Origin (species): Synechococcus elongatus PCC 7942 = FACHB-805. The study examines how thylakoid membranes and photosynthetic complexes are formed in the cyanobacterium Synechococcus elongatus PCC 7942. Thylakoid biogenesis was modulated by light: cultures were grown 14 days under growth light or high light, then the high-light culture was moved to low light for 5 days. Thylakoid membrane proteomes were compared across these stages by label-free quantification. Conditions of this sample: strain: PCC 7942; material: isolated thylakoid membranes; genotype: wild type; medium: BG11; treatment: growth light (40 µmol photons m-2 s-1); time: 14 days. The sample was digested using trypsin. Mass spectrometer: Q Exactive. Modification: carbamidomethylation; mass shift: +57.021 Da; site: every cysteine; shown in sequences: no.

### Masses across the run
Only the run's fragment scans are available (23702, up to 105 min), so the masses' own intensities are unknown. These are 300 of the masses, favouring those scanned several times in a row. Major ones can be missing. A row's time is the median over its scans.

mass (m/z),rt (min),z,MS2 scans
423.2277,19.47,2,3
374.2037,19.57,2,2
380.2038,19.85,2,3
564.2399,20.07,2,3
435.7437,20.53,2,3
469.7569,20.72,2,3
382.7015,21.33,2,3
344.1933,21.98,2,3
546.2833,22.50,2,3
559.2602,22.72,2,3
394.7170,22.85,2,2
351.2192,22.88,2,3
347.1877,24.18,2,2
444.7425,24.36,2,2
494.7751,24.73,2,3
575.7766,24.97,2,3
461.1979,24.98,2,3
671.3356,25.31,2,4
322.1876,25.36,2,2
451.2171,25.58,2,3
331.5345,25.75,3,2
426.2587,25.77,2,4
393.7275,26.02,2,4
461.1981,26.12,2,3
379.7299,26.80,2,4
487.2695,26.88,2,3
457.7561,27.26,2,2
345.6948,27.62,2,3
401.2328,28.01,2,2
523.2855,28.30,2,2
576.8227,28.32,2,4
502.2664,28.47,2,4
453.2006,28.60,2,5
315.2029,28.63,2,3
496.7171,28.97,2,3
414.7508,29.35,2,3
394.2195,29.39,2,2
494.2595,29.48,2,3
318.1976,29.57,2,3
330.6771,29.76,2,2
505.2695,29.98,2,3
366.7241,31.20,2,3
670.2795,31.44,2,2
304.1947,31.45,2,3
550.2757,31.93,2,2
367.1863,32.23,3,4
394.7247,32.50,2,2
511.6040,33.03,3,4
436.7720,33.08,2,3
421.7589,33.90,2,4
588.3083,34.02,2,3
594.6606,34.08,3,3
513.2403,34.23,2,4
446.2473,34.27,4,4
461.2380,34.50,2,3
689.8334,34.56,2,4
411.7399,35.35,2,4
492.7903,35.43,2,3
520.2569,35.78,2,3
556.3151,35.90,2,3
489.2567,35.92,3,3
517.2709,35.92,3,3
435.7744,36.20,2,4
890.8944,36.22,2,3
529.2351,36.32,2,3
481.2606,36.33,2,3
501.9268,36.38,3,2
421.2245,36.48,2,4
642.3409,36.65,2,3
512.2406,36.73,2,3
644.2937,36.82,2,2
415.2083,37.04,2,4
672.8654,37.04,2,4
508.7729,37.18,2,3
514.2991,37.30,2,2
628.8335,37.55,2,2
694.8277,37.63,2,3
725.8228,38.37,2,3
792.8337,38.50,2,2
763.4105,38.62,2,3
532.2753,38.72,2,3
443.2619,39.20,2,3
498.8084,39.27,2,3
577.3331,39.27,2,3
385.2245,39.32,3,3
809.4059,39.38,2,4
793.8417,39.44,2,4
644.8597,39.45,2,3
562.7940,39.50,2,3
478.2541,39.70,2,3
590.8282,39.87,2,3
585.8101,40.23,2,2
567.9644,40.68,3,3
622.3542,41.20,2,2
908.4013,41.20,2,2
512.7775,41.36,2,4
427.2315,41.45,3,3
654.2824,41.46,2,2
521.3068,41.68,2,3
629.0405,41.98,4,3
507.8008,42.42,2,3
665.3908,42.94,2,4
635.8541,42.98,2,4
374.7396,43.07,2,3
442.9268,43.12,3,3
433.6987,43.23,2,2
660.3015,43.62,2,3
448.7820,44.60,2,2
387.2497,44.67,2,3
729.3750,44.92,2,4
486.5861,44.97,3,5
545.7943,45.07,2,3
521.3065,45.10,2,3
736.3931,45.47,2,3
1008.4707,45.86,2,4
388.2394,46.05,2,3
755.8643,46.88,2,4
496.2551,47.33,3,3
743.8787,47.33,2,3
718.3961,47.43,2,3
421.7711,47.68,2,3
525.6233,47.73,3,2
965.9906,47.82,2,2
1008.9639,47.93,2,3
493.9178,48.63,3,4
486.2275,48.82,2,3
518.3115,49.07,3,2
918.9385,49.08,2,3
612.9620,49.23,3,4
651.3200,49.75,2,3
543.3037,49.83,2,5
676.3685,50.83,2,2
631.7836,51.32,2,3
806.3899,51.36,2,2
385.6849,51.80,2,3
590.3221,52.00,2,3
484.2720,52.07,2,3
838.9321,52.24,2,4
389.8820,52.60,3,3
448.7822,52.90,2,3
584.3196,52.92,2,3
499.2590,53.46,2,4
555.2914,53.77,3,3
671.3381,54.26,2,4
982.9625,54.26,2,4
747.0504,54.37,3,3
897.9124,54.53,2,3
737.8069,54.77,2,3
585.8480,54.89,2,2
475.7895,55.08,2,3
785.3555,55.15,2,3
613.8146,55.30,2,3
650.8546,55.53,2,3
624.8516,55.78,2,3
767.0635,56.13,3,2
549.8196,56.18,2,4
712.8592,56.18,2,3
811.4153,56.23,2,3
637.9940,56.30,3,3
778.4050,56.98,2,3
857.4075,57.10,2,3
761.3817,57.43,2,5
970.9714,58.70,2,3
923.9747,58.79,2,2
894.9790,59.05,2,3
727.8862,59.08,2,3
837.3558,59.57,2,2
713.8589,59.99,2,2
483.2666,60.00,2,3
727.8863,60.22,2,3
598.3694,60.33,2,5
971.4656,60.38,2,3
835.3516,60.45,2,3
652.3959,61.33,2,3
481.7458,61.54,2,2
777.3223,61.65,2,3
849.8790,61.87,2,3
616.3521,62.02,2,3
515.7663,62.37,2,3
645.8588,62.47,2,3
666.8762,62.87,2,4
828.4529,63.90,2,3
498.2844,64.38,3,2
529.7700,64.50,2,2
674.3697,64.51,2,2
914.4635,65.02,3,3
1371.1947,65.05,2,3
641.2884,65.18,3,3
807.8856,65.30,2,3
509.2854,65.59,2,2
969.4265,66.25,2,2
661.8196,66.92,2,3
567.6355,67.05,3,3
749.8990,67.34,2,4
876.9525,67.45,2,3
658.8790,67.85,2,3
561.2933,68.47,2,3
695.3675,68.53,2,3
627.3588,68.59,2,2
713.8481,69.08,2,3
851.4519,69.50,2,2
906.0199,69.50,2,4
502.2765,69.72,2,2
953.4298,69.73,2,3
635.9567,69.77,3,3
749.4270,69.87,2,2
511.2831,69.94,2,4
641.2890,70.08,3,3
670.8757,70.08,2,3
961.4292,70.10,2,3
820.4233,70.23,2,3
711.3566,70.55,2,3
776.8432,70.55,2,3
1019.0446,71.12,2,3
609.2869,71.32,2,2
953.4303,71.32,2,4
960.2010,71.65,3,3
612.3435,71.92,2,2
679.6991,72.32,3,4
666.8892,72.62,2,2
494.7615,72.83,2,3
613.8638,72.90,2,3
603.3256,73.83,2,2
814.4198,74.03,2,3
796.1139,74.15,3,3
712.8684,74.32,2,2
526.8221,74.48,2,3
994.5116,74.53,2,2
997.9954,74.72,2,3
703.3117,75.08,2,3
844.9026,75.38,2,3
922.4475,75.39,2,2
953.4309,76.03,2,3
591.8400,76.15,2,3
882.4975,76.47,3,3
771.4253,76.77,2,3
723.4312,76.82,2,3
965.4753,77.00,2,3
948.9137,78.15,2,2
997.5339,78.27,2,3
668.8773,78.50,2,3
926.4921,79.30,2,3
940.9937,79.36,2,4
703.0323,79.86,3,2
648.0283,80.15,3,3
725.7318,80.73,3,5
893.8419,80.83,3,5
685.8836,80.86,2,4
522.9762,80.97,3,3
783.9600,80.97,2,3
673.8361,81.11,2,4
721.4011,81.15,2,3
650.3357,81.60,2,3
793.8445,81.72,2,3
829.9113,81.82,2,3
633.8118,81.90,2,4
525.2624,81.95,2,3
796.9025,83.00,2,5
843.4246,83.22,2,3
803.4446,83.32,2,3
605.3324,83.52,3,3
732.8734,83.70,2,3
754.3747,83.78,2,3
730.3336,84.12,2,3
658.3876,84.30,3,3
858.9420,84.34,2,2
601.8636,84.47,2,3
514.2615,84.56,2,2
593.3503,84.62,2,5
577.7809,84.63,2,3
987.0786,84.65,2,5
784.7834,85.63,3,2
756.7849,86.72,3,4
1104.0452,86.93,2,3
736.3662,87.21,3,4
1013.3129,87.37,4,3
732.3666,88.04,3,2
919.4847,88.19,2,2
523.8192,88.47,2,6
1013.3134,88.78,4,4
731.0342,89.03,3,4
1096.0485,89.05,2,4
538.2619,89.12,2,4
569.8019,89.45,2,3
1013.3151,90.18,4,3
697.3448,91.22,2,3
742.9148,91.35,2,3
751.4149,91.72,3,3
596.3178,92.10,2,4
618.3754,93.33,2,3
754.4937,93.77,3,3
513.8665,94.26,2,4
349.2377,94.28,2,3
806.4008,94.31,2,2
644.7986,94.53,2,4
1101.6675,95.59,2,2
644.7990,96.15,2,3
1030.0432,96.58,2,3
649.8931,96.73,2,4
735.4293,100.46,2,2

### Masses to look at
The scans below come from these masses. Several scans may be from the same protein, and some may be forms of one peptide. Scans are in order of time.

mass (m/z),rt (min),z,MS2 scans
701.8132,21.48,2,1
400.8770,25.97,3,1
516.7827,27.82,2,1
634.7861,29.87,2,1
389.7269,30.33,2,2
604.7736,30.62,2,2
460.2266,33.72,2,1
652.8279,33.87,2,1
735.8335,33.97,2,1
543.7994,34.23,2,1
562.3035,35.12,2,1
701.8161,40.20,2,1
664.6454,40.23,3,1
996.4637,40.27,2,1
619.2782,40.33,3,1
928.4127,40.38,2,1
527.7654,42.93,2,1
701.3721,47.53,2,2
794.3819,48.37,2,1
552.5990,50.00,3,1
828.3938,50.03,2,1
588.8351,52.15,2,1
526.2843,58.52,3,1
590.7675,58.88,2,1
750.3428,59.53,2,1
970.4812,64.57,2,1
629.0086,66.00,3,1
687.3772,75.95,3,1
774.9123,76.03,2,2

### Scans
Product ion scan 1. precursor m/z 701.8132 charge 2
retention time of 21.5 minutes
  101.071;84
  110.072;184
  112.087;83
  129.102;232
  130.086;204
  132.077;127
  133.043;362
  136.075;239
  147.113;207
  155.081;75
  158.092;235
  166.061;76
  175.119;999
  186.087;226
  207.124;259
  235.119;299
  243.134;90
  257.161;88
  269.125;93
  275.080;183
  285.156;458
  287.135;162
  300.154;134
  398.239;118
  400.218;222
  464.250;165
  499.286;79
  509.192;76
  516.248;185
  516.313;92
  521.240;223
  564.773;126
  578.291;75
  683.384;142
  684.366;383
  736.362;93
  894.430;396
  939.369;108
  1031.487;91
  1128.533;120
Rank 1: GGCPHGTGTGGPGYK, probability 99%
Source protein: Peptidyl-prolyl cis-trans isomerase (rot, P29820)
Explained peaks: immonium H = 110.07; y1-H2O = 129.10; y1-NH3 = 130.09; immonium C(cam) = 133.04; immonium Y = 136.08; y1 = 147.11; int. GGPG = 269.13; b3 = 275.08; y4 = 464.25; b5 = 509.19; y11^2 = 516.25; y12^2 = 564.77; y6 = 578.29; y8 = 736.36; y10 = 894.43; b11 = 939.37; y11 = 1031.49; y12 = 1128.53

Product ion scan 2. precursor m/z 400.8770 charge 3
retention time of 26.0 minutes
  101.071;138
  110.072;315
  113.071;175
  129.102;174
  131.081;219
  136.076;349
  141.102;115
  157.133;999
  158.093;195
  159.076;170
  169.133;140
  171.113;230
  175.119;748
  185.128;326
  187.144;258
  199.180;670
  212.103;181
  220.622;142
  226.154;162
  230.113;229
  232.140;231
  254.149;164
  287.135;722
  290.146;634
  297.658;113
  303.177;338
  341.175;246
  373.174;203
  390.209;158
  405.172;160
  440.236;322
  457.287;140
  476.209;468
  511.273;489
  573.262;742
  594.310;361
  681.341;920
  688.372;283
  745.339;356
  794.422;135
Rank 1: LAGTLSM[Oxidation]AHAGR, probability 99%
Source protein: Peptidyl-prolyl cis-trans isomerase (rot, P29820)
Explained peaks: immonium H = 110.07; a2 = 157.13; y1-NH3 = 158.09; y1 = 175.12; b2 = 185.13; int. AGT-H2O = 212.10; y4^2 = 220.62; int. AGT = 230.11; y2 = 232.14; y3 = 303.18; y7-CH4SO^2 = 341.18; y7^2 = 373.17; y4 = 440.24; y5 = 511.27; y6-CH4SO = 594.31; y7-CH4SO = 681.34; y7 = 745.34; y8-CH4SO = 794.42

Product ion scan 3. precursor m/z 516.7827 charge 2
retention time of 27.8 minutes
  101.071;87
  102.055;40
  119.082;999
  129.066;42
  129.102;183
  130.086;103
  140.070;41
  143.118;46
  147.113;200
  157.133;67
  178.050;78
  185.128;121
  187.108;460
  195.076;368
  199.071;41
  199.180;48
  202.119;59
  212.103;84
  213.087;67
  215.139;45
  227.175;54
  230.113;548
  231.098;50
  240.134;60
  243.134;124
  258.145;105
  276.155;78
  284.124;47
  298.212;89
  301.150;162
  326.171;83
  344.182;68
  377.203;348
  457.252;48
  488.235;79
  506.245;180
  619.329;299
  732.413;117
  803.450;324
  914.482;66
Rank 1: TQAILETEK, probability 99%
Source protein: Peptidyl-prolyl cis-trans isomerase (rot, P29820)
Explained peaks: immonium Q = 101.07; immonium E = 102.06; y1-H2O = 129.10; y1-NH3 = 130.09; y1 = 147.11; int. AI-CO = 157.13; int. AI = 185.13; int. IL-CO = 199.18; a2 = 202.12; b2-H2O = 212.10; b2-NH3 = 213.09; int. LE-CO = 215.14; int. IL = 227.18; b2 = 230.11; int. ET = 231.10; int. LE = 243.13; y2-H2O = 258.15; y2 = 276.16; b3-NH3 = 284.12; int. AIL = 298.21; b3 = 301.15; int. LET-H2O = 326.17; int. LET = 344.18; y3 = 377.20; y8-H2O^2 = 457.25; y4-H2O = 488.24; y4 = 506.25; y5 = 619.33; y6 = 732.41; y7 = 803.45; y8-NH3 = 914.48

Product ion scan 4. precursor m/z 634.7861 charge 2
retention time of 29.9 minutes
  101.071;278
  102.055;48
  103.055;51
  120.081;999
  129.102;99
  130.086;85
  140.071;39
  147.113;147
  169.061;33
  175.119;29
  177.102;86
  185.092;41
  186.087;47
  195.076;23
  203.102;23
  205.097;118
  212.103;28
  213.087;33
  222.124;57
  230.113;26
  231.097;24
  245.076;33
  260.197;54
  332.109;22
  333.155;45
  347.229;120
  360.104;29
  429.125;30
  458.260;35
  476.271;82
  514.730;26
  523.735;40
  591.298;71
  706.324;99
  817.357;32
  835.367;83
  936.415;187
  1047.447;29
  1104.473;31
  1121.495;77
Rank 1: FGQTEDDESLK, probability 99%
Source protein: Peptidyl-prolyl cis-trans isomerase (rot, P29820)
Explained peaks: immonium Q = 101.07; immonium E = 102.06; immonium F = 120.08; y1-H2O = 129.10; y1-NH3 = 130.09; y1 = 147.11; a2 = 177.10; int. GQ = 186.09; int. TE-CO = 203.10; b2 = 205.10; int. QT-H2O = 212.10; int. TE-H2O = 213.09; int. QT = 230.11; int. TE = 231.10; int. ED = 245.08; y2 = 260.20; int. DES = 332.11; b3 = 333.16; y3 = 347.23; int. EDD = 360.10; y4-H2O = 458.26; y4 = 476.27; y9-H2O^2 = 523.74; y5 = 591.30; y6 = 706.32; y7-H2O = 817.36; y7 = 835.37; y8 = 936.42; y9-NH3 = 1047.45; y10-NH3 = 1104.47; y10 = 1121.50

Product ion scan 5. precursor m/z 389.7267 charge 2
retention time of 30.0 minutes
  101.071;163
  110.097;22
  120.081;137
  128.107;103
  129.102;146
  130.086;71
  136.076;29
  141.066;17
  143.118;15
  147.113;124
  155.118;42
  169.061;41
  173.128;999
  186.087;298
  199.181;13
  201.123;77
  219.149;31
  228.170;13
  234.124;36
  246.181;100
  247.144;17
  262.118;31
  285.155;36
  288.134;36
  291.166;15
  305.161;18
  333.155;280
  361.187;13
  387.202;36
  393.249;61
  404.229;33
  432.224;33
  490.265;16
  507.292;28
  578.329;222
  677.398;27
Rank 1: TVANFVK, probability 99%
Source protein: Peptidyl-prolyl cis-trans isomerase (rot, P29820)
Explained peaks: immonium F = 120.08; y1-H2O = 129.10; y1-NH3 = 130.09; y1 = 147.11; a2 = 173.13; int. AN = 186.09; b2 = 201.12; int. FV-CO = 219.15; y2-H2O = 228.17; int. NF-CO = 234.12; y2 = 246.18; int. FV = 247.14; int. NF = 262.12; int. VAN = 285.16; int. ANF = 333.16; int. NFV = 361.19; y3 = 393.25; int. VANF = 432.22; y4-NH3 = 490.27; y4 = 507.29; y5 = 578.33; y6 = 677.40

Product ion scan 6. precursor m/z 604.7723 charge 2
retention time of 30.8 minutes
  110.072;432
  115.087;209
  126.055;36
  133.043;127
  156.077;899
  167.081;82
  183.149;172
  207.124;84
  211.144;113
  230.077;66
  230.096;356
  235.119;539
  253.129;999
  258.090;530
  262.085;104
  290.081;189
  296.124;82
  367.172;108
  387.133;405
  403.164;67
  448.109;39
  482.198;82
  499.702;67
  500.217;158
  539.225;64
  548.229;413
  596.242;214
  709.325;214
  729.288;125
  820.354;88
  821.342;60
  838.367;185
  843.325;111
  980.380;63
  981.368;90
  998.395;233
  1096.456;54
Rank 1: IPCEINDNPH, probability 99%
Source protein: Peptidyl-prolyl cis-trans isomerase (rot, P29820)
Explained peaks: immonium H = 110.07; immonium C(cam) = 133.04; y1 = 156.08; a2 = 183.15; b2 = 211.14; int. ND = 230.08; int. PC-CO = 230.10; y2-H2O = 235.12; y2 = 253.13; int. PC = 258.09; int. CE-CO = 262.09; int. CE = 290.08; y3 = 367.17; int. PCE = 387.13; int. CEI = 403.16; y4 = 482.20; y8^2 = 499.70; b4 = 500.22; y9-H2O^2 = 539.23; y9^2 = 548.23; y5 = 596.24; y6 = 709.33; int. PCEIND = 729.29; y7-H2O = 820.35; y7-NH3 = 821.34; y7 = 838.37; y8-H2O = 980.38; y8-NH3 = 981.37; y8 = 998.40

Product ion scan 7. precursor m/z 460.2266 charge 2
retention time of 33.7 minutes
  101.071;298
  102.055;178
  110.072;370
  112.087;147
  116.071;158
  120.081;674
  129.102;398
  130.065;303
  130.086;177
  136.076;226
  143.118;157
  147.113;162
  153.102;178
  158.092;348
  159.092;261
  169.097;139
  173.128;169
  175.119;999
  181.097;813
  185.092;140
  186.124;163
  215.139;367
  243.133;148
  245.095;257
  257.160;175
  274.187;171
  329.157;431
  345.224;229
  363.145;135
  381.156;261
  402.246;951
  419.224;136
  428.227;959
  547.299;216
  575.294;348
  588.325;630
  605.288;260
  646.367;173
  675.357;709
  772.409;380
Rank 1: M[Oxidation]PSWGAVR, probability 99%
Source protein: ABC-type nitrate/sulfonate/bicarbonate transport systems periplasmic components-like (Synpcc7942_2107, Q31LD2)
Explained peaks: immonium R-NH3 = 112.09; y1-NH3 = 158.09; immonium W = 159.09; y1 = 175.12; b2-CH4SO = 181.10; b2 = 245.10; y2-NH3 = 257.16; y2 = 274.19; y3 = 345.22; y4 = 402.25; precursor-CH4SO^2 = 428.23; y5 = 588.33; y6 = 675.36; y7 = 772.41

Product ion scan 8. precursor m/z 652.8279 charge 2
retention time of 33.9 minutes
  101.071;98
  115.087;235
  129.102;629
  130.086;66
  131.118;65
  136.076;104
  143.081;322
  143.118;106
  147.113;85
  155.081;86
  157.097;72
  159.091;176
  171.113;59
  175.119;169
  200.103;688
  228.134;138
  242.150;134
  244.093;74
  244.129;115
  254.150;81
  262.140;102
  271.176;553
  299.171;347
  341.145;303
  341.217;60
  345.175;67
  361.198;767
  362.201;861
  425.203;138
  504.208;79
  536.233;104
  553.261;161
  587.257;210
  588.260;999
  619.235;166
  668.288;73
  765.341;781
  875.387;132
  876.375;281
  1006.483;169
Rank 1: AAGVIQPDQYDK, probability 99%
Source protein: ABC-type nitrate/sulfonate/bicarbonate transport systems periplasmic components-like (Synpcc7942_2107, Q31LD2)
Explained peaks: immonium Q = 101.07; a2 = 115.09; y1-H2O = 129.10; y1-NH3 = 130.09; immonium Y = 136.08; b2 = 143.08; y1 = 147.11; b3 = 200.10; int. AGV = 228.13; y2-H2O = 244.13; y2 = 262.14; a4 = 271.18; b4 = 299.17; int. QPD = 341.15; int. VIQ = 341.22; y3 = 425.20; int. PDQY = 504.21; y4-NH3 = 536.23; y4 = 553.26; int. PDQYD = 619.24; y5 = 668.29; y6 = 765.34; y7-H2O = 875.39; y7-NH3 = 876.38; y8 = 1006.48

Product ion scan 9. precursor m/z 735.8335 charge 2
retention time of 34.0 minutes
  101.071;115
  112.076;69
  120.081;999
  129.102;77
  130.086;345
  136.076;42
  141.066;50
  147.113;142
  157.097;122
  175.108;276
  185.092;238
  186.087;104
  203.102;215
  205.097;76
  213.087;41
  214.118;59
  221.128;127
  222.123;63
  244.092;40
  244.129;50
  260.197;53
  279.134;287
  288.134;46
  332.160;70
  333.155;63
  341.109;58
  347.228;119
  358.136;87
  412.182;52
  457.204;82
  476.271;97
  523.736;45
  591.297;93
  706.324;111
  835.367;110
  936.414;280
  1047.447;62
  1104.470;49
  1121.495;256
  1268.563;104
Against scan 4, the neutral mass is about 202.09 Da heavier. Shared peaks include that scan's y2, y3, y4, y5, y6, y7, y8 and y10.
Rank 1: TTFGQTEDDESLK, probability 99%
Source protein: Peptidyl-prolyl cis-trans isomerase (rot, P29820)
Explained peaks: immonium Q = 101.07; immonium F = 120.08; y1-H2O = 129.10; y1-NH3 = 130.09; y1 = 147.11; a2 = 175.11; b2-H2O = 185.09; int. GQ = 186.09; b2 = 203.10; int. FG = 205.10; y2 = 260.20; b3-H2O = 332.16; int. FGQ = 333.16; y3 = 347.23; y4 = 476.27; y9-H2O^2 = 523.74; y5 = 591.30; y6 = 706.32; y7 = 835.37; y8 = 936.41; y9-NH3 = 1047.45; y10-NH3 = 1104.47; y10 = 1121.50; y11 = 1268.56

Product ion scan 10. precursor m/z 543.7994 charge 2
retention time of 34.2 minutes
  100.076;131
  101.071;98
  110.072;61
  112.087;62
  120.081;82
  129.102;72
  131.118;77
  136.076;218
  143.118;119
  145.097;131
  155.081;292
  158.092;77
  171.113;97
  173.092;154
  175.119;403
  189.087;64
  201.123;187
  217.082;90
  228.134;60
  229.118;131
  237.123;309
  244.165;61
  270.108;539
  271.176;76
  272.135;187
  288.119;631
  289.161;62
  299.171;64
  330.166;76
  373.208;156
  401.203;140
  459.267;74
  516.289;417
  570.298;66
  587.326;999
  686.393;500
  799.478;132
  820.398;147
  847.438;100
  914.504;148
Rank 1: ATDLVAGGINR, probability 99%
Source protein: Pilin-like protein (Synpcc7942_2479, Q31KB0)
Explained peaks: immonium R-NH3 = 112.09; int. VA-CO = 143.12; a2 = 145.10; b2-H2O = 155.08; y1-NH3 = 158.09; int. VA = 171.11; b2 = 173.09; y1 = 175.12; int. TD-CO = 189.09; int. DL-CO = 201.12; int. TD = 217.08; int. IN = 228.13; int. DL = 229.12; b3-H2O = 270.11; y2-NH3 = 272.14; b3 = 288.12; y2 = 289.16; int. AGGI = 299.17; int. TDL = 330.17; a4 = 373.21; b4 = 401.20; y4 = 459.27; y5 = 516.29; y6-NH3 = 570.30; y6 = 587.33; y7 = 686.39; y8 = 799.48; y9 = 914.50

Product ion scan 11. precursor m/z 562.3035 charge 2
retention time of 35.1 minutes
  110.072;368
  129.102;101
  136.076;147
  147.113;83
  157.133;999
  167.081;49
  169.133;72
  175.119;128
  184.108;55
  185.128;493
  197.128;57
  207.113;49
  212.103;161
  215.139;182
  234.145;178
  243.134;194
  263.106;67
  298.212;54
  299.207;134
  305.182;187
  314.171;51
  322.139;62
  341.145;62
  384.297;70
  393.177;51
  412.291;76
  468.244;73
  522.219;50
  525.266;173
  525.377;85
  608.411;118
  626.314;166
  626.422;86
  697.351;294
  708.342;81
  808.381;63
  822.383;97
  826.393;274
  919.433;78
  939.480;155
Rank 1: AIIEATGYASK, probability 99%
Source protein: ABC-type nitrate/sulfonate/bicarbonate transport systems periplasmic components-like (Synpcc7942_2107, Q31LD2)
Explained peaks: y1-H2O = 129.10; immonium Y = 136.08; y1 = 147.11; a2 = 157.13; b2 = 185.13; int. IE-CO = 215.14; y2 = 234.15; int. IE = 243.13; b3 = 298.21; y3 = 305.18; int. IEA = 314.17; int. TGY = 322.14; int. ATGY = 393.18; y4 = 468.24; y5 = 525.27; y6 = 626.31; y7 = 697.35; y8-H2O = 808.38; y8 = 826.39; y9 = 939.48

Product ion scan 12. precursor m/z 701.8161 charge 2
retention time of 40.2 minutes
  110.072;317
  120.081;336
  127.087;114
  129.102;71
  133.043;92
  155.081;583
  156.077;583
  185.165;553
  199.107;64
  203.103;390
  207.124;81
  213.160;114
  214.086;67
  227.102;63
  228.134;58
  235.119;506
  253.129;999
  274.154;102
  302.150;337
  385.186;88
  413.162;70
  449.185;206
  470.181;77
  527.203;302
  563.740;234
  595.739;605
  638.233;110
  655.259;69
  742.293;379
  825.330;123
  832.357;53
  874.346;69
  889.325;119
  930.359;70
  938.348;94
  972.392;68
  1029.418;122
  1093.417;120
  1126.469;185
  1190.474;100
Rank 1: VIPGFM[Oxidation]SQGGCPH, probability 99%
Source protein: Peptidyl-prolyl cis-trans isomerase (rot, P29820)
Explained peaks: immonium H = 110.07; immonium F = 120.08; int. PG-CO = 127.09; immonium C(cam) = 133.04; int. PG = 155.08; y1 = 156.08; a2 = 185.17; b2 = 213.16; y2-H2O = 235.12; y2 = 253.13; int. PGF = 302.15; y3 = 413.16; int. PGFM[Oxidation] = 449.19; y4 = 470.18; y5 = 527.20; y11-CH4SO^2 = 563.74; y11^2 = 595.74; y6-NH3 = 638.23; y6 = 655.26; y7 = 742.29; y8-CH4SO = 825.33; y8 = 889.33; y9-CH4SO = 972.39; y10-CH4SO = 1029.42; y10 = 1093.42; y11-CH4SO = 1126.47; y11 = 1190.47

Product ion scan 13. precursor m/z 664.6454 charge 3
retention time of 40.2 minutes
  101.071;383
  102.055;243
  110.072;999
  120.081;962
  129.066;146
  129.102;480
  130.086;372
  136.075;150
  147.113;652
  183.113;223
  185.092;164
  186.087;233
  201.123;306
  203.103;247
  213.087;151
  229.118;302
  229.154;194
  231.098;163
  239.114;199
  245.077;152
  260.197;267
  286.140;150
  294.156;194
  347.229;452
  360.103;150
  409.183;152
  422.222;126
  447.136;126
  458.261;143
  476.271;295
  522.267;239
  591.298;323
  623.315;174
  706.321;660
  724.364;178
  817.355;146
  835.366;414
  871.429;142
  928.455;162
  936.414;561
Against scan 9, the neutral mass is about 521.26 Da heavier. Recurring here: that scan's y1, y2, y3, y4, y5, y6, y7 and y8. Shifted by that mass: scan 9's b2 to 724.36 (b7 here).
Rank 1: LDGVHTTFGQTEDDESLK, probability 99%
Source protein: Peptidyl-prolyl cis-trans isomerase (rot, P29820)
Explained peaks: immonium Q = 101.07; immonium E = 102.06; immonium H = 110.07; immonium F = 120.08; y1-H2O = 129.10; y1-NH3 = 130.09; y1 = 147.11; int. TT-H2O = 185.09; int. GQ = 186.09; a2 = 201.12; int. TT = 203.10; int. TE-H2O = 213.09; b2 = 229.12; int. TE = 231.10; int. HT = 239.11; int. ED = 245.08; y2 = 260.20; b3 = 286.14; int. GVH = 294.16; y3 = 347.23; int. EDD = 360.10; y7-H2O^2 = 409.18; int. DDES = 447.14; y4-H2O = 458.26; y4 = 476.27; b5 = 522.27; y5 = 591.30; b6 = 623.32; y6 = 706.32; b7 = 724.36; y7-H2O = 817.36; y7 = 835.37; b8 = 871.43; b9 = 928.46; y8 = 936.41

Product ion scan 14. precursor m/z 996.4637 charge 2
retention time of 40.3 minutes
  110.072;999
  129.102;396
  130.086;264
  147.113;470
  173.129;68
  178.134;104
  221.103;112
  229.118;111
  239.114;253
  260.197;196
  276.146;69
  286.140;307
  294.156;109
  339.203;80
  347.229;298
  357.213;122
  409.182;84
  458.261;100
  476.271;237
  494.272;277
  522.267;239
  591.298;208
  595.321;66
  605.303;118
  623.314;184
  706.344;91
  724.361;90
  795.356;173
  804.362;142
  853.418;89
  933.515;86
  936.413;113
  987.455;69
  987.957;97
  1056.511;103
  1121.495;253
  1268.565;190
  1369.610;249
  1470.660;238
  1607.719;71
The same neutral mass as scan 13, at another charge and at about the same time. Recurring here: that scan's b6, b7, y1, y2, y3, y4, y5 and y8.
Rank 1: LDGVHTTFGQTEDDESLK, probability 99%
Source protein: Peptidyl-prolyl cis-trans isomerase (rot, P29820)
Explained peaks: immonium H = 110.07; y1-H2O = 129.10; y1-NH3 = 130.09; y1 = 147.11; int. HT-H2O = 221.10; b2 = 229.12; int. HT = 239.11; y2 = 260.20; b3 = 286.14; int. GVH = 294.16; y3 = 347.23; int. DGVH = 409.18; y4-H2O = 458.26; y4 = 476.27; a5 = 494.27; b5 = 522.27; y5 = 591.30; a6 = 595.32; b6-H2O = 605.30; b6 = 623.31; b7 = 724.36; y14-H2O^2 = 795.36; y14^2 = 804.36; b8-H2O = 853.42; y8 = 936.41; precursor-H2O^2 = 987.46; precursor-NH3^2 = 987.96; b10 = 1056.51; y10 = 1121.50; y11 = 1268.57; y12 = 1369.61; y13 = 1470.66; y14 = 1607.72

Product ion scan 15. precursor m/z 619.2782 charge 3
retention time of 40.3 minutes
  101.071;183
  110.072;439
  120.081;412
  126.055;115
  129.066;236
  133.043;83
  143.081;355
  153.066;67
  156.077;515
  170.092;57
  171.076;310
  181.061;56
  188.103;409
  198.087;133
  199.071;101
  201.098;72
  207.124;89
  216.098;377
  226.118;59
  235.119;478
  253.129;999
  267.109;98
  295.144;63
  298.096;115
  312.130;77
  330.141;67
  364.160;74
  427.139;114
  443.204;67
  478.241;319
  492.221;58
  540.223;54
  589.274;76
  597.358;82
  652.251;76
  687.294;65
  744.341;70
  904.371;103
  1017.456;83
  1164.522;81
Rank 1: NTGGSQFFICHEPQPH, probability 99%
Source protein: Peptidyl-prolyl cis-trans isomerase (rot, P29820)
Explained peaks: immonium Q = 101.07; immonium H = 110.07; immonium F = 120.08; immonium C(cam) = 133.04; y1 = 156.08; a2 = 188.10; b2-H2O = 198.09; b2-NH3 = 199.07; b2 = 216.10; int. PQ = 226.12; y2-H2O = 235.12; y2 = 253.13; int. HE = 267.11; y5-H2O^2 = 295.14; int. CH = 298.10; b4-H2O = 312.13; b4 = 330.14; y3-NH3 = 364.16; int. CHE = 427.14; y4 = 478.24; int. HEPQ = 492.22; int. ICHE = 540.22; y5-H2O = 589.27; y6 = 744.34; y7 = 904.37; y8 = 1017.46; y9 = 1164.52

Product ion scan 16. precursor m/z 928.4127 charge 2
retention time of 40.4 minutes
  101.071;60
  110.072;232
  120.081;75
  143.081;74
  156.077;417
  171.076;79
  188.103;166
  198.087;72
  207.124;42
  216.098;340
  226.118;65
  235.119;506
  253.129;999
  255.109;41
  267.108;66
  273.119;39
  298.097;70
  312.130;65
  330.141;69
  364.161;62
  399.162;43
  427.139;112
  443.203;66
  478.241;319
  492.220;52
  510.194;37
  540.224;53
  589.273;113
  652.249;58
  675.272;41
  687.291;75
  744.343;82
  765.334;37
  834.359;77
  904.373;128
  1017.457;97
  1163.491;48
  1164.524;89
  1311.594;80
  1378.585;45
Same neutral mass as scan 15, at another charge and at about the same time. The peaks in common include scan 15's b4, y1, y2, y4, y6, y7, y8 and y9.
Rank 1: NTGGSQFFICHEPQPH, probability 99%
Source protein: Peptidyl-prolyl cis-trans isomerase (rot, P29820)
Explained peaks: immonium Q = 101.07; immonium H = 110.07; immonium F = 120.08; y1 = 156.08; a2 = 188.10; b2-H2O = 198.09; b2 = 216.10; int. PQ = 226.12; y2-H2O = 235.12; y2 = 253.13; b3-H2O = 255.11; int. HE = 267.11; b3 = 273.12; int. CH = 298.10; b4-H2O = 312.13; b4 = 330.14; y3-NH3 = 364.16; b5-H2O = 399.16; int. CHE = 427.14; y4 = 478.24; int. HEPQ = 492.22; int. ICHE = 540.22; y5-H2O = 589.27; b7-NH3 = 675.27; y6 = 744.34; y7 = 904.37; y8 = 1017.46; y9 = 1164.52; y10 = 1311.59; b12 = 1378.59

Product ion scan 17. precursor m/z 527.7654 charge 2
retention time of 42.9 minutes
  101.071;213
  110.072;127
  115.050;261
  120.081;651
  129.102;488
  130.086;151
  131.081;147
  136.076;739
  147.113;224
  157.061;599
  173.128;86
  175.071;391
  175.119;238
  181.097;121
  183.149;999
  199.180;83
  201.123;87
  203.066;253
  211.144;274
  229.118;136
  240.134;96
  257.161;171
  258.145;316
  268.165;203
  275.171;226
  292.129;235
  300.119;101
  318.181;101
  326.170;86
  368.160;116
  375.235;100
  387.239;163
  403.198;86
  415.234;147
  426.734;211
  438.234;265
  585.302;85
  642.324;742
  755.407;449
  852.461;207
Rank 1: SDPLGFYQK, probability 99%
Source protein: ABC-type nitrate/sulfonate/bicarbonate transport systems periplasmic components-like (Synpcc7942_2107, Q31LD2)
Explained peaks: immonium Q = 101.07; immonium F = 120.08; y1-H2O = 129.10; y1-NH3 = 130.09; immonium Y = 136.08; y1 = 147.11; a2 = 175.07; int. PL-CO = 183.15; b2 = 203.07; int. PL = 211.14; y2-H2O = 257.16; y2-NH3 = 258.15; int. PLG = 268.17; y2 = 275.17; int. YQ = 292.13; b3 = 300.12; int. LGF = 318.18; int. DPL = 326.17; int. GFY = 368.16; int. PLGF = 415.23; y7^2 = 426.73; y3 = 438.23; y4 = 585.30; y5 = 642.32; y6 = 755.41; y7 = 852.46

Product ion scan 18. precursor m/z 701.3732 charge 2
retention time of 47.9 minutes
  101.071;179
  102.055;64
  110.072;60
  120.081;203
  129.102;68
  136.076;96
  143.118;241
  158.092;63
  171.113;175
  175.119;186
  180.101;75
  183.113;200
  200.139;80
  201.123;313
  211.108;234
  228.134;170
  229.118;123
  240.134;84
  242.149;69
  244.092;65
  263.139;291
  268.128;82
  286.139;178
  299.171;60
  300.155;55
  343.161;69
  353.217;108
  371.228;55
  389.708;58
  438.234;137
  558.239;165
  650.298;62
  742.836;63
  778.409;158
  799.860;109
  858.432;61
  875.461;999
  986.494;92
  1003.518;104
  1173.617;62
Rank 1: EVGLQPPTEIYR, probability 98%
Source protein: ABC-type nitrate/sulfonate/bicarbonate transport systems periplasmic components-like (Synpcc7942_2107, Q31LD2)
Explained peaks: immonium Q = 101.07; a1 = 102.06; immonium Y = 136.08; int. GL-CO = 143.12; y1-NH3 = 158.09; int. GL = 171.11; y1 = 175.12; a2 = 201.12; b2-H2O = 211.11; b2 = 229.12; int. LQ = 242.15; b3-H2O = 268.13; b3 = 286.14; int. GLQ = 299.17; y6^2 = 389.71; y7^2 = 438.23; y6 = 778.41; y7-NH3 = 858.43; y7 = 875.46; y8-NH3 = 986.49; y8 = 1003.52; y10 = 1173.62

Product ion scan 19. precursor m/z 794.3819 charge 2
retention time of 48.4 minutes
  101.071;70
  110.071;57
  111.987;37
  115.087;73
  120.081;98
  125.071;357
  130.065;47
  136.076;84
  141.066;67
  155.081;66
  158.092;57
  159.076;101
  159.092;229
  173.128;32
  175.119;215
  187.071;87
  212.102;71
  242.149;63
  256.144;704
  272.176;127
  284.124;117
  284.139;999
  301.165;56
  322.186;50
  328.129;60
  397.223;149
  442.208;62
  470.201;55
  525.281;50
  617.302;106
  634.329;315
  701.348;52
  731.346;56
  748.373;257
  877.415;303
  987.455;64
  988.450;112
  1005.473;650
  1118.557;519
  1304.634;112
Rank 1: GEPWIQENPNTFR, probability 99%
Source protein: ABC-type nitrate/sulfonate/bicarbonate transport systems periplasmic components-like (Synpcc7942_2107, Q31LD2)
Explained peaks: immonium Q = 101.07; immonium F = 120.08; y1-NH3 = 158.09; a2 = 159.08; immonium W = 159.09; y1 = 175.12; b2 = 187.07; int. NP = 212.10; int. IQ = 242.15; int. PW-CO = 256.14; b3 = 284.12; int. PW = 284.14; y2 = 322.19; int. PWI = 397.22; a4 = 442.21; b4 = 470.20; int. PWIQ = 525.28; y5-NH3 = 617.30; y5 = 634.33; y11^2 = 701.35; y6-NH3 = 731.35; y6 = 748.37; y7 = 877.42; y8-H2O = 987.46; y8-NH3 = 988.45; y8 = 1005.47; y9 = 1118.56; y10 = 1304.63

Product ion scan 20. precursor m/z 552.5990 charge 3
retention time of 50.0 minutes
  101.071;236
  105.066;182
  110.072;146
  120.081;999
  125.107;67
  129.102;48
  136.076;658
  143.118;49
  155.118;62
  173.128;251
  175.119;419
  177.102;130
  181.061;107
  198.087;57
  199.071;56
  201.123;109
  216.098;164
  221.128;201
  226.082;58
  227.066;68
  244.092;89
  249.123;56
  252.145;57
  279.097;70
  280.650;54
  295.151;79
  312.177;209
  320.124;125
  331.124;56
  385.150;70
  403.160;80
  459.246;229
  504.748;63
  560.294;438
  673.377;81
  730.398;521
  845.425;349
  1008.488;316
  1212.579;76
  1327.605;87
Rank 1: LSQDGFYDGLTFHR, probability 99%
Source protein: Peptidyl-prolyl cis-trans isomerase (rot, P29820)
Explained peaks: immonium Q = 101.07; immonium H = 110.07; immonium F = 120.08; immonium Y = 136.08; a2 = 173.13; y1 = 175.12; int. SQ-H2O = 198.09; b2 = 201.12; int. SQ = 216.10; int. TF-CO = 221.13; int. QD = 244.09; int. TF = 249.12; int. YD = 279.10; y4^2 = 280.65; y2-NH3 = 295.15; y2 = 312.18; int. DGF = 320.12; int. SQD = 331.12; y3 = 459.25; y8^2 = 504.75; y4 = 560.29; y5 = 673.38; y6 = 730.40; y7 = 845.43; y8 = 1008.49; y10 = 1212.58; y11 = 1327.61

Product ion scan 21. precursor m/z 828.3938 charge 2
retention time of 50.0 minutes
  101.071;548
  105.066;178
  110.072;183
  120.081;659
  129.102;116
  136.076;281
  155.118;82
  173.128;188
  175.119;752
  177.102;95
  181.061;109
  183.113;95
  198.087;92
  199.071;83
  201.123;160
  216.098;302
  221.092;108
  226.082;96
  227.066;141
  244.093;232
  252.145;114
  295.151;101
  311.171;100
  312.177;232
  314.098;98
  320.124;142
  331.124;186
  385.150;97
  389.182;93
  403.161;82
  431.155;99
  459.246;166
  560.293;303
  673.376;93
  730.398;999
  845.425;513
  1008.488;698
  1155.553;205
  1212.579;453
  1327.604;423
Same neutral mass as scan 20, in a different charge state and at about the same time. Recurring here: that scan's y3, y4, y5, y6, y7, y8, y10 and y11.
Rank 1: LSQDGFYDGLTFHR, probability 99%
Source protein: Peptidyl-prolyl cis-trans isomerase (rot, P29820)
Explained peaks: immonium Q = 101.07; immonium H = 110.07; immonium F = 120.08; immonium Y = 136.08; a2 = 173.13; y1 = 175.12; b2-H2O = 183.11; int. SQ-H2O = 198.09; b2 = 201.12; int. SQ = 216.10; int. QD = 244.09; y2-NH3 = 295.15; b3-H2O = 311.17; y2 = 312.18; int. DGF = 320.12; int. SQD = 331.12; y3 = 459.25; y4 = 560.29; y5 = 673.38; y6 = 730.40; y7 = 845.43; y8 = 1008.49; y9 = 1155.55; y10 = 1212.58; y11 = 1327.60

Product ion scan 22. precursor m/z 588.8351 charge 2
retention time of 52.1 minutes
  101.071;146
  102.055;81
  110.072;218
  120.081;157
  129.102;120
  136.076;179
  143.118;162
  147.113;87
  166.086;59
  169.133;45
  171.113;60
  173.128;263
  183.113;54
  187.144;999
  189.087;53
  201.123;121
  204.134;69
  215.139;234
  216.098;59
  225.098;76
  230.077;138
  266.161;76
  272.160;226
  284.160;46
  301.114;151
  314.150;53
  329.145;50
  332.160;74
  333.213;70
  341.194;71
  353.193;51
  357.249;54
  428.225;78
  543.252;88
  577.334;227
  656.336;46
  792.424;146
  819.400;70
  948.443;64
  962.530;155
Rank 1: TLGLGSAPFSVK, probability 99%
Source protein: ABC-type nitrate/sulfonate/bicarbonate transport systems periplasmic components-like (Synpcc7942_2107, Q31LD2)
Explained peaks: immonium F = 120.08; y1-H2O = 129.10; int. LG-CO = 143.12; y1 = 147.11; int. LG = 171.11; a2 = 187.14; b2 = 215.14; int. GSA = 216.10; b3 = 272.16; int. PFS-H2O = 314.15; int. PFS = 332.16; y3 = 333.21; y5 = 577.33; y8 = 792.42; y10 = 962.53

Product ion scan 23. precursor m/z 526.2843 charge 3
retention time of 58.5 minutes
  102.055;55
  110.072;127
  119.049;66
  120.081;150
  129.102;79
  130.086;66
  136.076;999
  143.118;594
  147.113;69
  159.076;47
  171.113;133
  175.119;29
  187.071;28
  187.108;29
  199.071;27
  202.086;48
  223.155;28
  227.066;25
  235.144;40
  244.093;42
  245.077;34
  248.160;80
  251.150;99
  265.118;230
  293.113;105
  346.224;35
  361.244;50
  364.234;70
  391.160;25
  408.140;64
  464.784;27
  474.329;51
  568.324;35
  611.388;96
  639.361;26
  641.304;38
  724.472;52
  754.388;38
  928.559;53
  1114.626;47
Rank 1: AVYEDAGFIHLLTK, probability 99%
Source protein: ABC-type nitrate/sulfonate/bicarbonate transport systems periplasmic components-like (Synpcc7942_2107, Q31LD2)
Explained peaks: immonium E = 102.06; immonium H = 110.07; immonium F = 120.08; y1-H2O = 129.10; y1-NH3 = 130.09; immonium Y = 136.08; a2 = 143.12; y1 = 147.11; int. DA-CO = 159.08; b2 = 171.11; int. DA = 187.07; int. IH-CO = 223.16; int. ED-H2O = 227.07; int. DAG = 244.09; int. ED = 245.08; y2 = 248.16; int. IH = 251.15; int. YE-CO = 265.12; int. YE = 293.11; y3 = 361.24; int. IHL = 364.23; int. DAGF = 391.16; int. YED = 408.14; y8^2 = 464.78; y4 = 474.33; y5 = 611.39; y6 = 724.47; y8 = 928.56; y10 = 1114.63

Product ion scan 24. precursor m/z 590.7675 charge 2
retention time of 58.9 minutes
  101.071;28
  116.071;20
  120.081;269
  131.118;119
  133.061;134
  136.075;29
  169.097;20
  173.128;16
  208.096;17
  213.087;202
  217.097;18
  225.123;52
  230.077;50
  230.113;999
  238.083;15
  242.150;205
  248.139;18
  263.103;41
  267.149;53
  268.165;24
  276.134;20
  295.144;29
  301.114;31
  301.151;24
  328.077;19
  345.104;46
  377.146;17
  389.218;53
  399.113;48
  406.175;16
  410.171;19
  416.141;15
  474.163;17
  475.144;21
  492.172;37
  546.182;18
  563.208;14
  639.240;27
Rank 1: LQFFDNDAPN, probability 99%
Source protein: Peptidyl-prolyl cis-trans isomerase (rot, P29820)
Explained peaks: immonium Q = 101.07; immonium F = 120.08; y1 = 133.06; int. AP = 169.10; y2-NH3 = 213.09; b2-NH3 = 225.12; int. DN = 230.08; y2 = 230.11; b2 = 242.15; int. QF-CO = 248.14; int. FD = 263.10; int. FF-CO = 267.15; int. QF = 276.13; int. FF = 295.14; int. NDA = 301.11; y3 = 301.15; int. DND = 345.10; int. FDN = 377.15; b3 = 389.22; int. FFD = 410.17; int. DNDA = 416.14; int. FDND = 492.17

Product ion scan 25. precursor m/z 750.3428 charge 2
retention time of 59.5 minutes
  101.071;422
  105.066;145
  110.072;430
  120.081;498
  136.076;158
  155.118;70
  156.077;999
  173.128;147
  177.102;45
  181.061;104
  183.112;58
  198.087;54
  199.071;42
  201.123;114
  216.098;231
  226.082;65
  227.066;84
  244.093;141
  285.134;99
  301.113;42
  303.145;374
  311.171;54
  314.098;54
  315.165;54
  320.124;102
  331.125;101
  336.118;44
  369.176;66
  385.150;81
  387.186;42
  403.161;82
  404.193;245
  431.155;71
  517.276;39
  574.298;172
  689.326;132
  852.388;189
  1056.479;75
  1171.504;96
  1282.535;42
Relative to scan 21, this peptide measures about 156.10 Da lighter. The peaks in common include scan 21's b2. Shifted by that mass: scan 21's y2 to 156.08 (y1 here), y3 to 303.15 (y2 here), y4 to 404.19 (y3 here), y5 to 517.28 (y4 here), y6 to 574.30 (y5 here).
Rank 1: LSQDGFYDGLTFH, probability 99%
Source protein: Peptidyl-prolyl cis-trans isomerase (rot, P29820)
Explained peaks: immonium Q = 101.07; immonium H = 110.07; immonium F = 120.08; immonium Y = 136.08; y1 = 156.08; a2 = 173.13; b2-H2O = 183.11; int. SQ-H2O = 198.09; b2 = 201.12; int. SQ = 216.10; int. QD = 244.09; y2-H2O = 285.13; int. QDG = 301.11; y2 = 303.15; b3-H2O = 311.17; int. DGF = 320.12; int. SQD = 331.13; int. YDG = 336.12; int. DGLT = 387.19; y3 = 404.19; y4 = 517.28; y5 = 574.30; y6 = 689.33; y7 = 852.39; y9 = 1056.48; y10 = 1171.50; y11-NH3 = 1282.54

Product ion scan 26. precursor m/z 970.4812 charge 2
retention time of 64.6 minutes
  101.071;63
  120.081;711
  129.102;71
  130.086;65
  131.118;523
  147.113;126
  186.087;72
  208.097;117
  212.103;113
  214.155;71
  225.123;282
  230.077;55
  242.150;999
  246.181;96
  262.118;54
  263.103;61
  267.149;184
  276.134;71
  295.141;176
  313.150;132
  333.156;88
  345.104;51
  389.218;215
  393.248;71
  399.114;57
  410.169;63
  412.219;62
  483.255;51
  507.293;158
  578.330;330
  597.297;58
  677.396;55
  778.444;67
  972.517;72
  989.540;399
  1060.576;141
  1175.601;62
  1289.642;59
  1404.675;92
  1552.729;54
Relative to scan 24, the neutral mass is about 759.43 Da heavier. The peaks in common include that scan's b2 and b3. Moved by the same mass: scan 24's y2 to 989.54 (y9 here), y3 to 1060.58 (y10 here).
Rank 1: LQFFDNDAPNTVANFVK, probability 99%
Source protein: Peptidyl-prolyl cis-trans isomerase (rot, P29820)
Explained peaks: immonium Q = 101.07; immonium F = 120.08; y1-H2O = 129.10; y1-NH3 = 130.09; y1 = 147.11; int. AN = 186.09; int. PN = 212.10; a2 = 214.16; b2-NH3 = 225.12; int. DN = 230.08; b2 = 242.15; y2 = 246.18; int. NF = 262.12; int. FD = 263.10; int. QF = 276.13; int. PNT-H2O = 295.14; int. PNT = 313.15; int. ANF = 333.16; int. DND = 345.10; b3 = 389.22; y3 = 393.25; int. FFD = 410.17; int. PNTV = 412.22; int. PNTVA = 483.26; y4 = 507.29; y5 = 578.33; int. PNTVAN = 597.30; y6 = 677.40; y7 = 778.44; y9-NH3 = 972.52; y9 = 989.54; y10 = 1060.58; y11 = 1175.60; y12 = 1289.64; y13 = 1404.68

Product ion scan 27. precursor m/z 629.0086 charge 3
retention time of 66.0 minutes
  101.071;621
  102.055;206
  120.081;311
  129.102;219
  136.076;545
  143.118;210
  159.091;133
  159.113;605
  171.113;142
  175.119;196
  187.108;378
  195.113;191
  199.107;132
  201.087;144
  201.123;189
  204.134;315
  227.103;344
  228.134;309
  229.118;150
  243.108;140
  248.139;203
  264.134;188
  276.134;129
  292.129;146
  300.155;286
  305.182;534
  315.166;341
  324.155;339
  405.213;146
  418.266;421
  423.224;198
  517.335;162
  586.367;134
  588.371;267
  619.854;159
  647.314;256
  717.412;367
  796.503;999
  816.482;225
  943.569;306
Rank 1: QYLNQPPEVVEAVLTGK, probability 99%
Source protein: ABC-type nitrate/sulfonate/bicarbonate transport systems periplasmic components-like (Synpcc7942_2107, Q31LD2)
Explained peaks: a1 = 101.07; immonium E = 102.06; y1-H2O = 129.10; immonium Y = 136.08; int. AV-CO = 143.12; int. AV = 171.11; y2-NH3 = 187.11; int. PP = 195.11; int. PE-CO = 199.11; int. EA = 201.09; y4-NH3^2 = 201.12; y2 = 204.13; int. PE = 227.10; int. LN = 228.13; int. EV = 229.12; int. NQ = 243.11; a2 = 264.13; b2 = 292.13; int. VEA = 300.16; y3 = 305.18; int. PPE = 324.16; b3 = 405.21; y4 = 418.27; int. PPEV = 423.22; y5 = 517.34; y6 = 588.37; y12^2 = 619.85; b5 = 647.31; y7 = 717.41; y8 = 816.48

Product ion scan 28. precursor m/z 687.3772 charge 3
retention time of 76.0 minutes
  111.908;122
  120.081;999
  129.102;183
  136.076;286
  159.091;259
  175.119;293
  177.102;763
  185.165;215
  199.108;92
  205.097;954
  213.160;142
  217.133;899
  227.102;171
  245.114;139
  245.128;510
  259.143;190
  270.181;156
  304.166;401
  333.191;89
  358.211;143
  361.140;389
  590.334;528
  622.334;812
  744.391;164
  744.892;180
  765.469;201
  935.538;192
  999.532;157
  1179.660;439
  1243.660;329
Rank 1: GFVIGVPFPFSM[Oxidation]HNLLLR, probability 90%
Source protein: ABC-type nitrate/sulfonate/bicarbonate transport systems periplasmic components-like (Synpcc7942_2107, Q31LD2)
Explained peaks: immonium F = 120.08; y1 = 175.12; a2 = 177.10; int. VI-CO = 185.17; b2 = 205.10; int. VI = 213.16; int. PF-CO = 217.13; int. PF = 245.13; int. VIG = 270.18; b3 = 304.17; y10-CH4SO^2 = 590.33; y10^2 = 622.33; y12^2 = 744.39; y12^2 M+1 = 744.89; y6 = 765.47; y8-CH4SO = 935.54; y8 = 999.53; y10-CH4SO = 1179.66; y10 = 1243.66

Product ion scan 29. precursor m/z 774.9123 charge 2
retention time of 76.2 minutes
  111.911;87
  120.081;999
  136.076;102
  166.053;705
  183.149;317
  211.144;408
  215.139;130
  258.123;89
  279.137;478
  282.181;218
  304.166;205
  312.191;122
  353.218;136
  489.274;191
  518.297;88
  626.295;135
Rank 1: VGFIPITCATPIIM[Oxidation], probability 90%
Source protein: ABC-type nitrate/sulfonate/bicarbonate transport systems periplasmic components-like (Synpcc7942_2107, Q31LD2)
Explained peaks: immonium F = 120.08; y1 = 166.05; int. IP-CO = 183.15; int. IP = 211.14; y2-CH4SO = 215.14; y2 = 279.14; b3 = 304.17; int. PIT = 312.19; y4 = 489.27

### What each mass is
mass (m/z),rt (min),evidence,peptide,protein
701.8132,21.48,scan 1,GGCPHGTGTGGPGYK,rot
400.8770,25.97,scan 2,LAGTLSM[Oxidation]AHAGR,rot
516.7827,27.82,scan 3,TQAILETEK,rot
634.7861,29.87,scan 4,FGQTEDDESLK,rot
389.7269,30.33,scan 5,TVANFVK,rot
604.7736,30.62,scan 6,IPCEINDNPH,rot
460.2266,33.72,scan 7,M[Oxidation]PSWGAVR,ABC-type nitrate/sulfonate/bicarbonate transport systems periplasmic components-like (Q31LD2)
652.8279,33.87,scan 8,AAGVIQPDQYDK,ABC-type nitrate/sulfonate/bicarbonate transport systems periplasmic components-like (Q31LD2)
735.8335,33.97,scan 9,TTFGQTEDDESLK,rot
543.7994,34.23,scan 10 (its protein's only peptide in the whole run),ATDLVAGGINR,Pilin-like protein (Q31KB0) (rests on one peptide)
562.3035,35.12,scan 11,AIIEATGYASK,ABC-type nitrate/sulfonate/bicarbonate transport systems periplasmic components-like (Q31LD2)
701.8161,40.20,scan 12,VIPGFM[Oxidation]SQGGCPH,rot
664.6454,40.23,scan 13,LDGVHTTFGQTEDDESLK,rot
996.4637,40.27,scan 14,LDGVHTTFGQTEDDESLK,rot
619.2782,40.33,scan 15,NTGGSQFFICHEPQPH,rot
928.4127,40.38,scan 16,NTGGSQFFICHEPQPH,rot
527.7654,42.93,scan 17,SDPLGFYQK,ABC-type nitrate/sulfonate/bicarbonate transport systems periplasmic components-like (Q31LD2)
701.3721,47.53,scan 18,EVGLQPPTEIYR,ABC-type nitrate/sulfonate/bicarbonate transport systems periplasmic components-like (Q31LD2)
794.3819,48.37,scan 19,GEPWIQENPNTFR,ABC-type nitrate/sulfonate/bicarbonate transport systems periplasmic components-like (Q31LD2)
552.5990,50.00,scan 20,LSQDGFYDGLTFHR,rot
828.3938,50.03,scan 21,LSQDGFYDGLTFHR,rot
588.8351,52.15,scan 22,TLGLGSAPFSVK,ABC-type nitrate/sulfonate/bicarbonate transport systems periplasmic components-like (Q31LD2)
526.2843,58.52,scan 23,AVYEDAGFIHLLTK,ABC-type nitrate/sulfonate/bicarbonate transport systems periplasmic components-like (Q31LD2)
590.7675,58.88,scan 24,LQFFDNDAPN,rot
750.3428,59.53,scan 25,LSQDGFYDGLTFH,rot
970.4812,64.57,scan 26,LQFFDNDAPNTVANFVK,rot
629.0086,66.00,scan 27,QYLNQPPEVVEAVLTGK,ABC-type nitrate/sulfonate/bicarbonate transport systems periplasmic components-like (Q31LD2)
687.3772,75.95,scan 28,GFVIGVPFPFSM[Oxidation]HNLLLR,ABC-type nitrate/sulfonate/bicarbonate transport systems periplasmic components-like (Q31LD2)
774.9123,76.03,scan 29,VGFIPITCATPIIM[Oxidation],ABC-type nitrate/sulfonate/bicarbonate transport systems periplasmic components-like (Q31LD2)

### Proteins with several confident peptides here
- Scans 1, 2, 3, 4, 5, 6, 9, 12, 13, 14, 15, 16, 20, 21, 24, 25 and 26: 14 peptides of Peptidyl-prolyl cis-trans isomerase (rot, P29820). These scans cover residues 2-10 and 15-124 of its 145 residues.
- Scans 7, 8, 11, 17, 18, 19, 22, 23, 27, 28 and 29: 11 peptides of ABC-type nitrate/sulfonate/bicarbonate transport systems periplasmic components-like (Synpcc7942_2107, Q31LD2). These scans cover residues 172-194, 204-211, 233-244, 274-291, 337-350, 364-376, 381-391, 406-422, 463-474 and 491-502 of its 529 residues.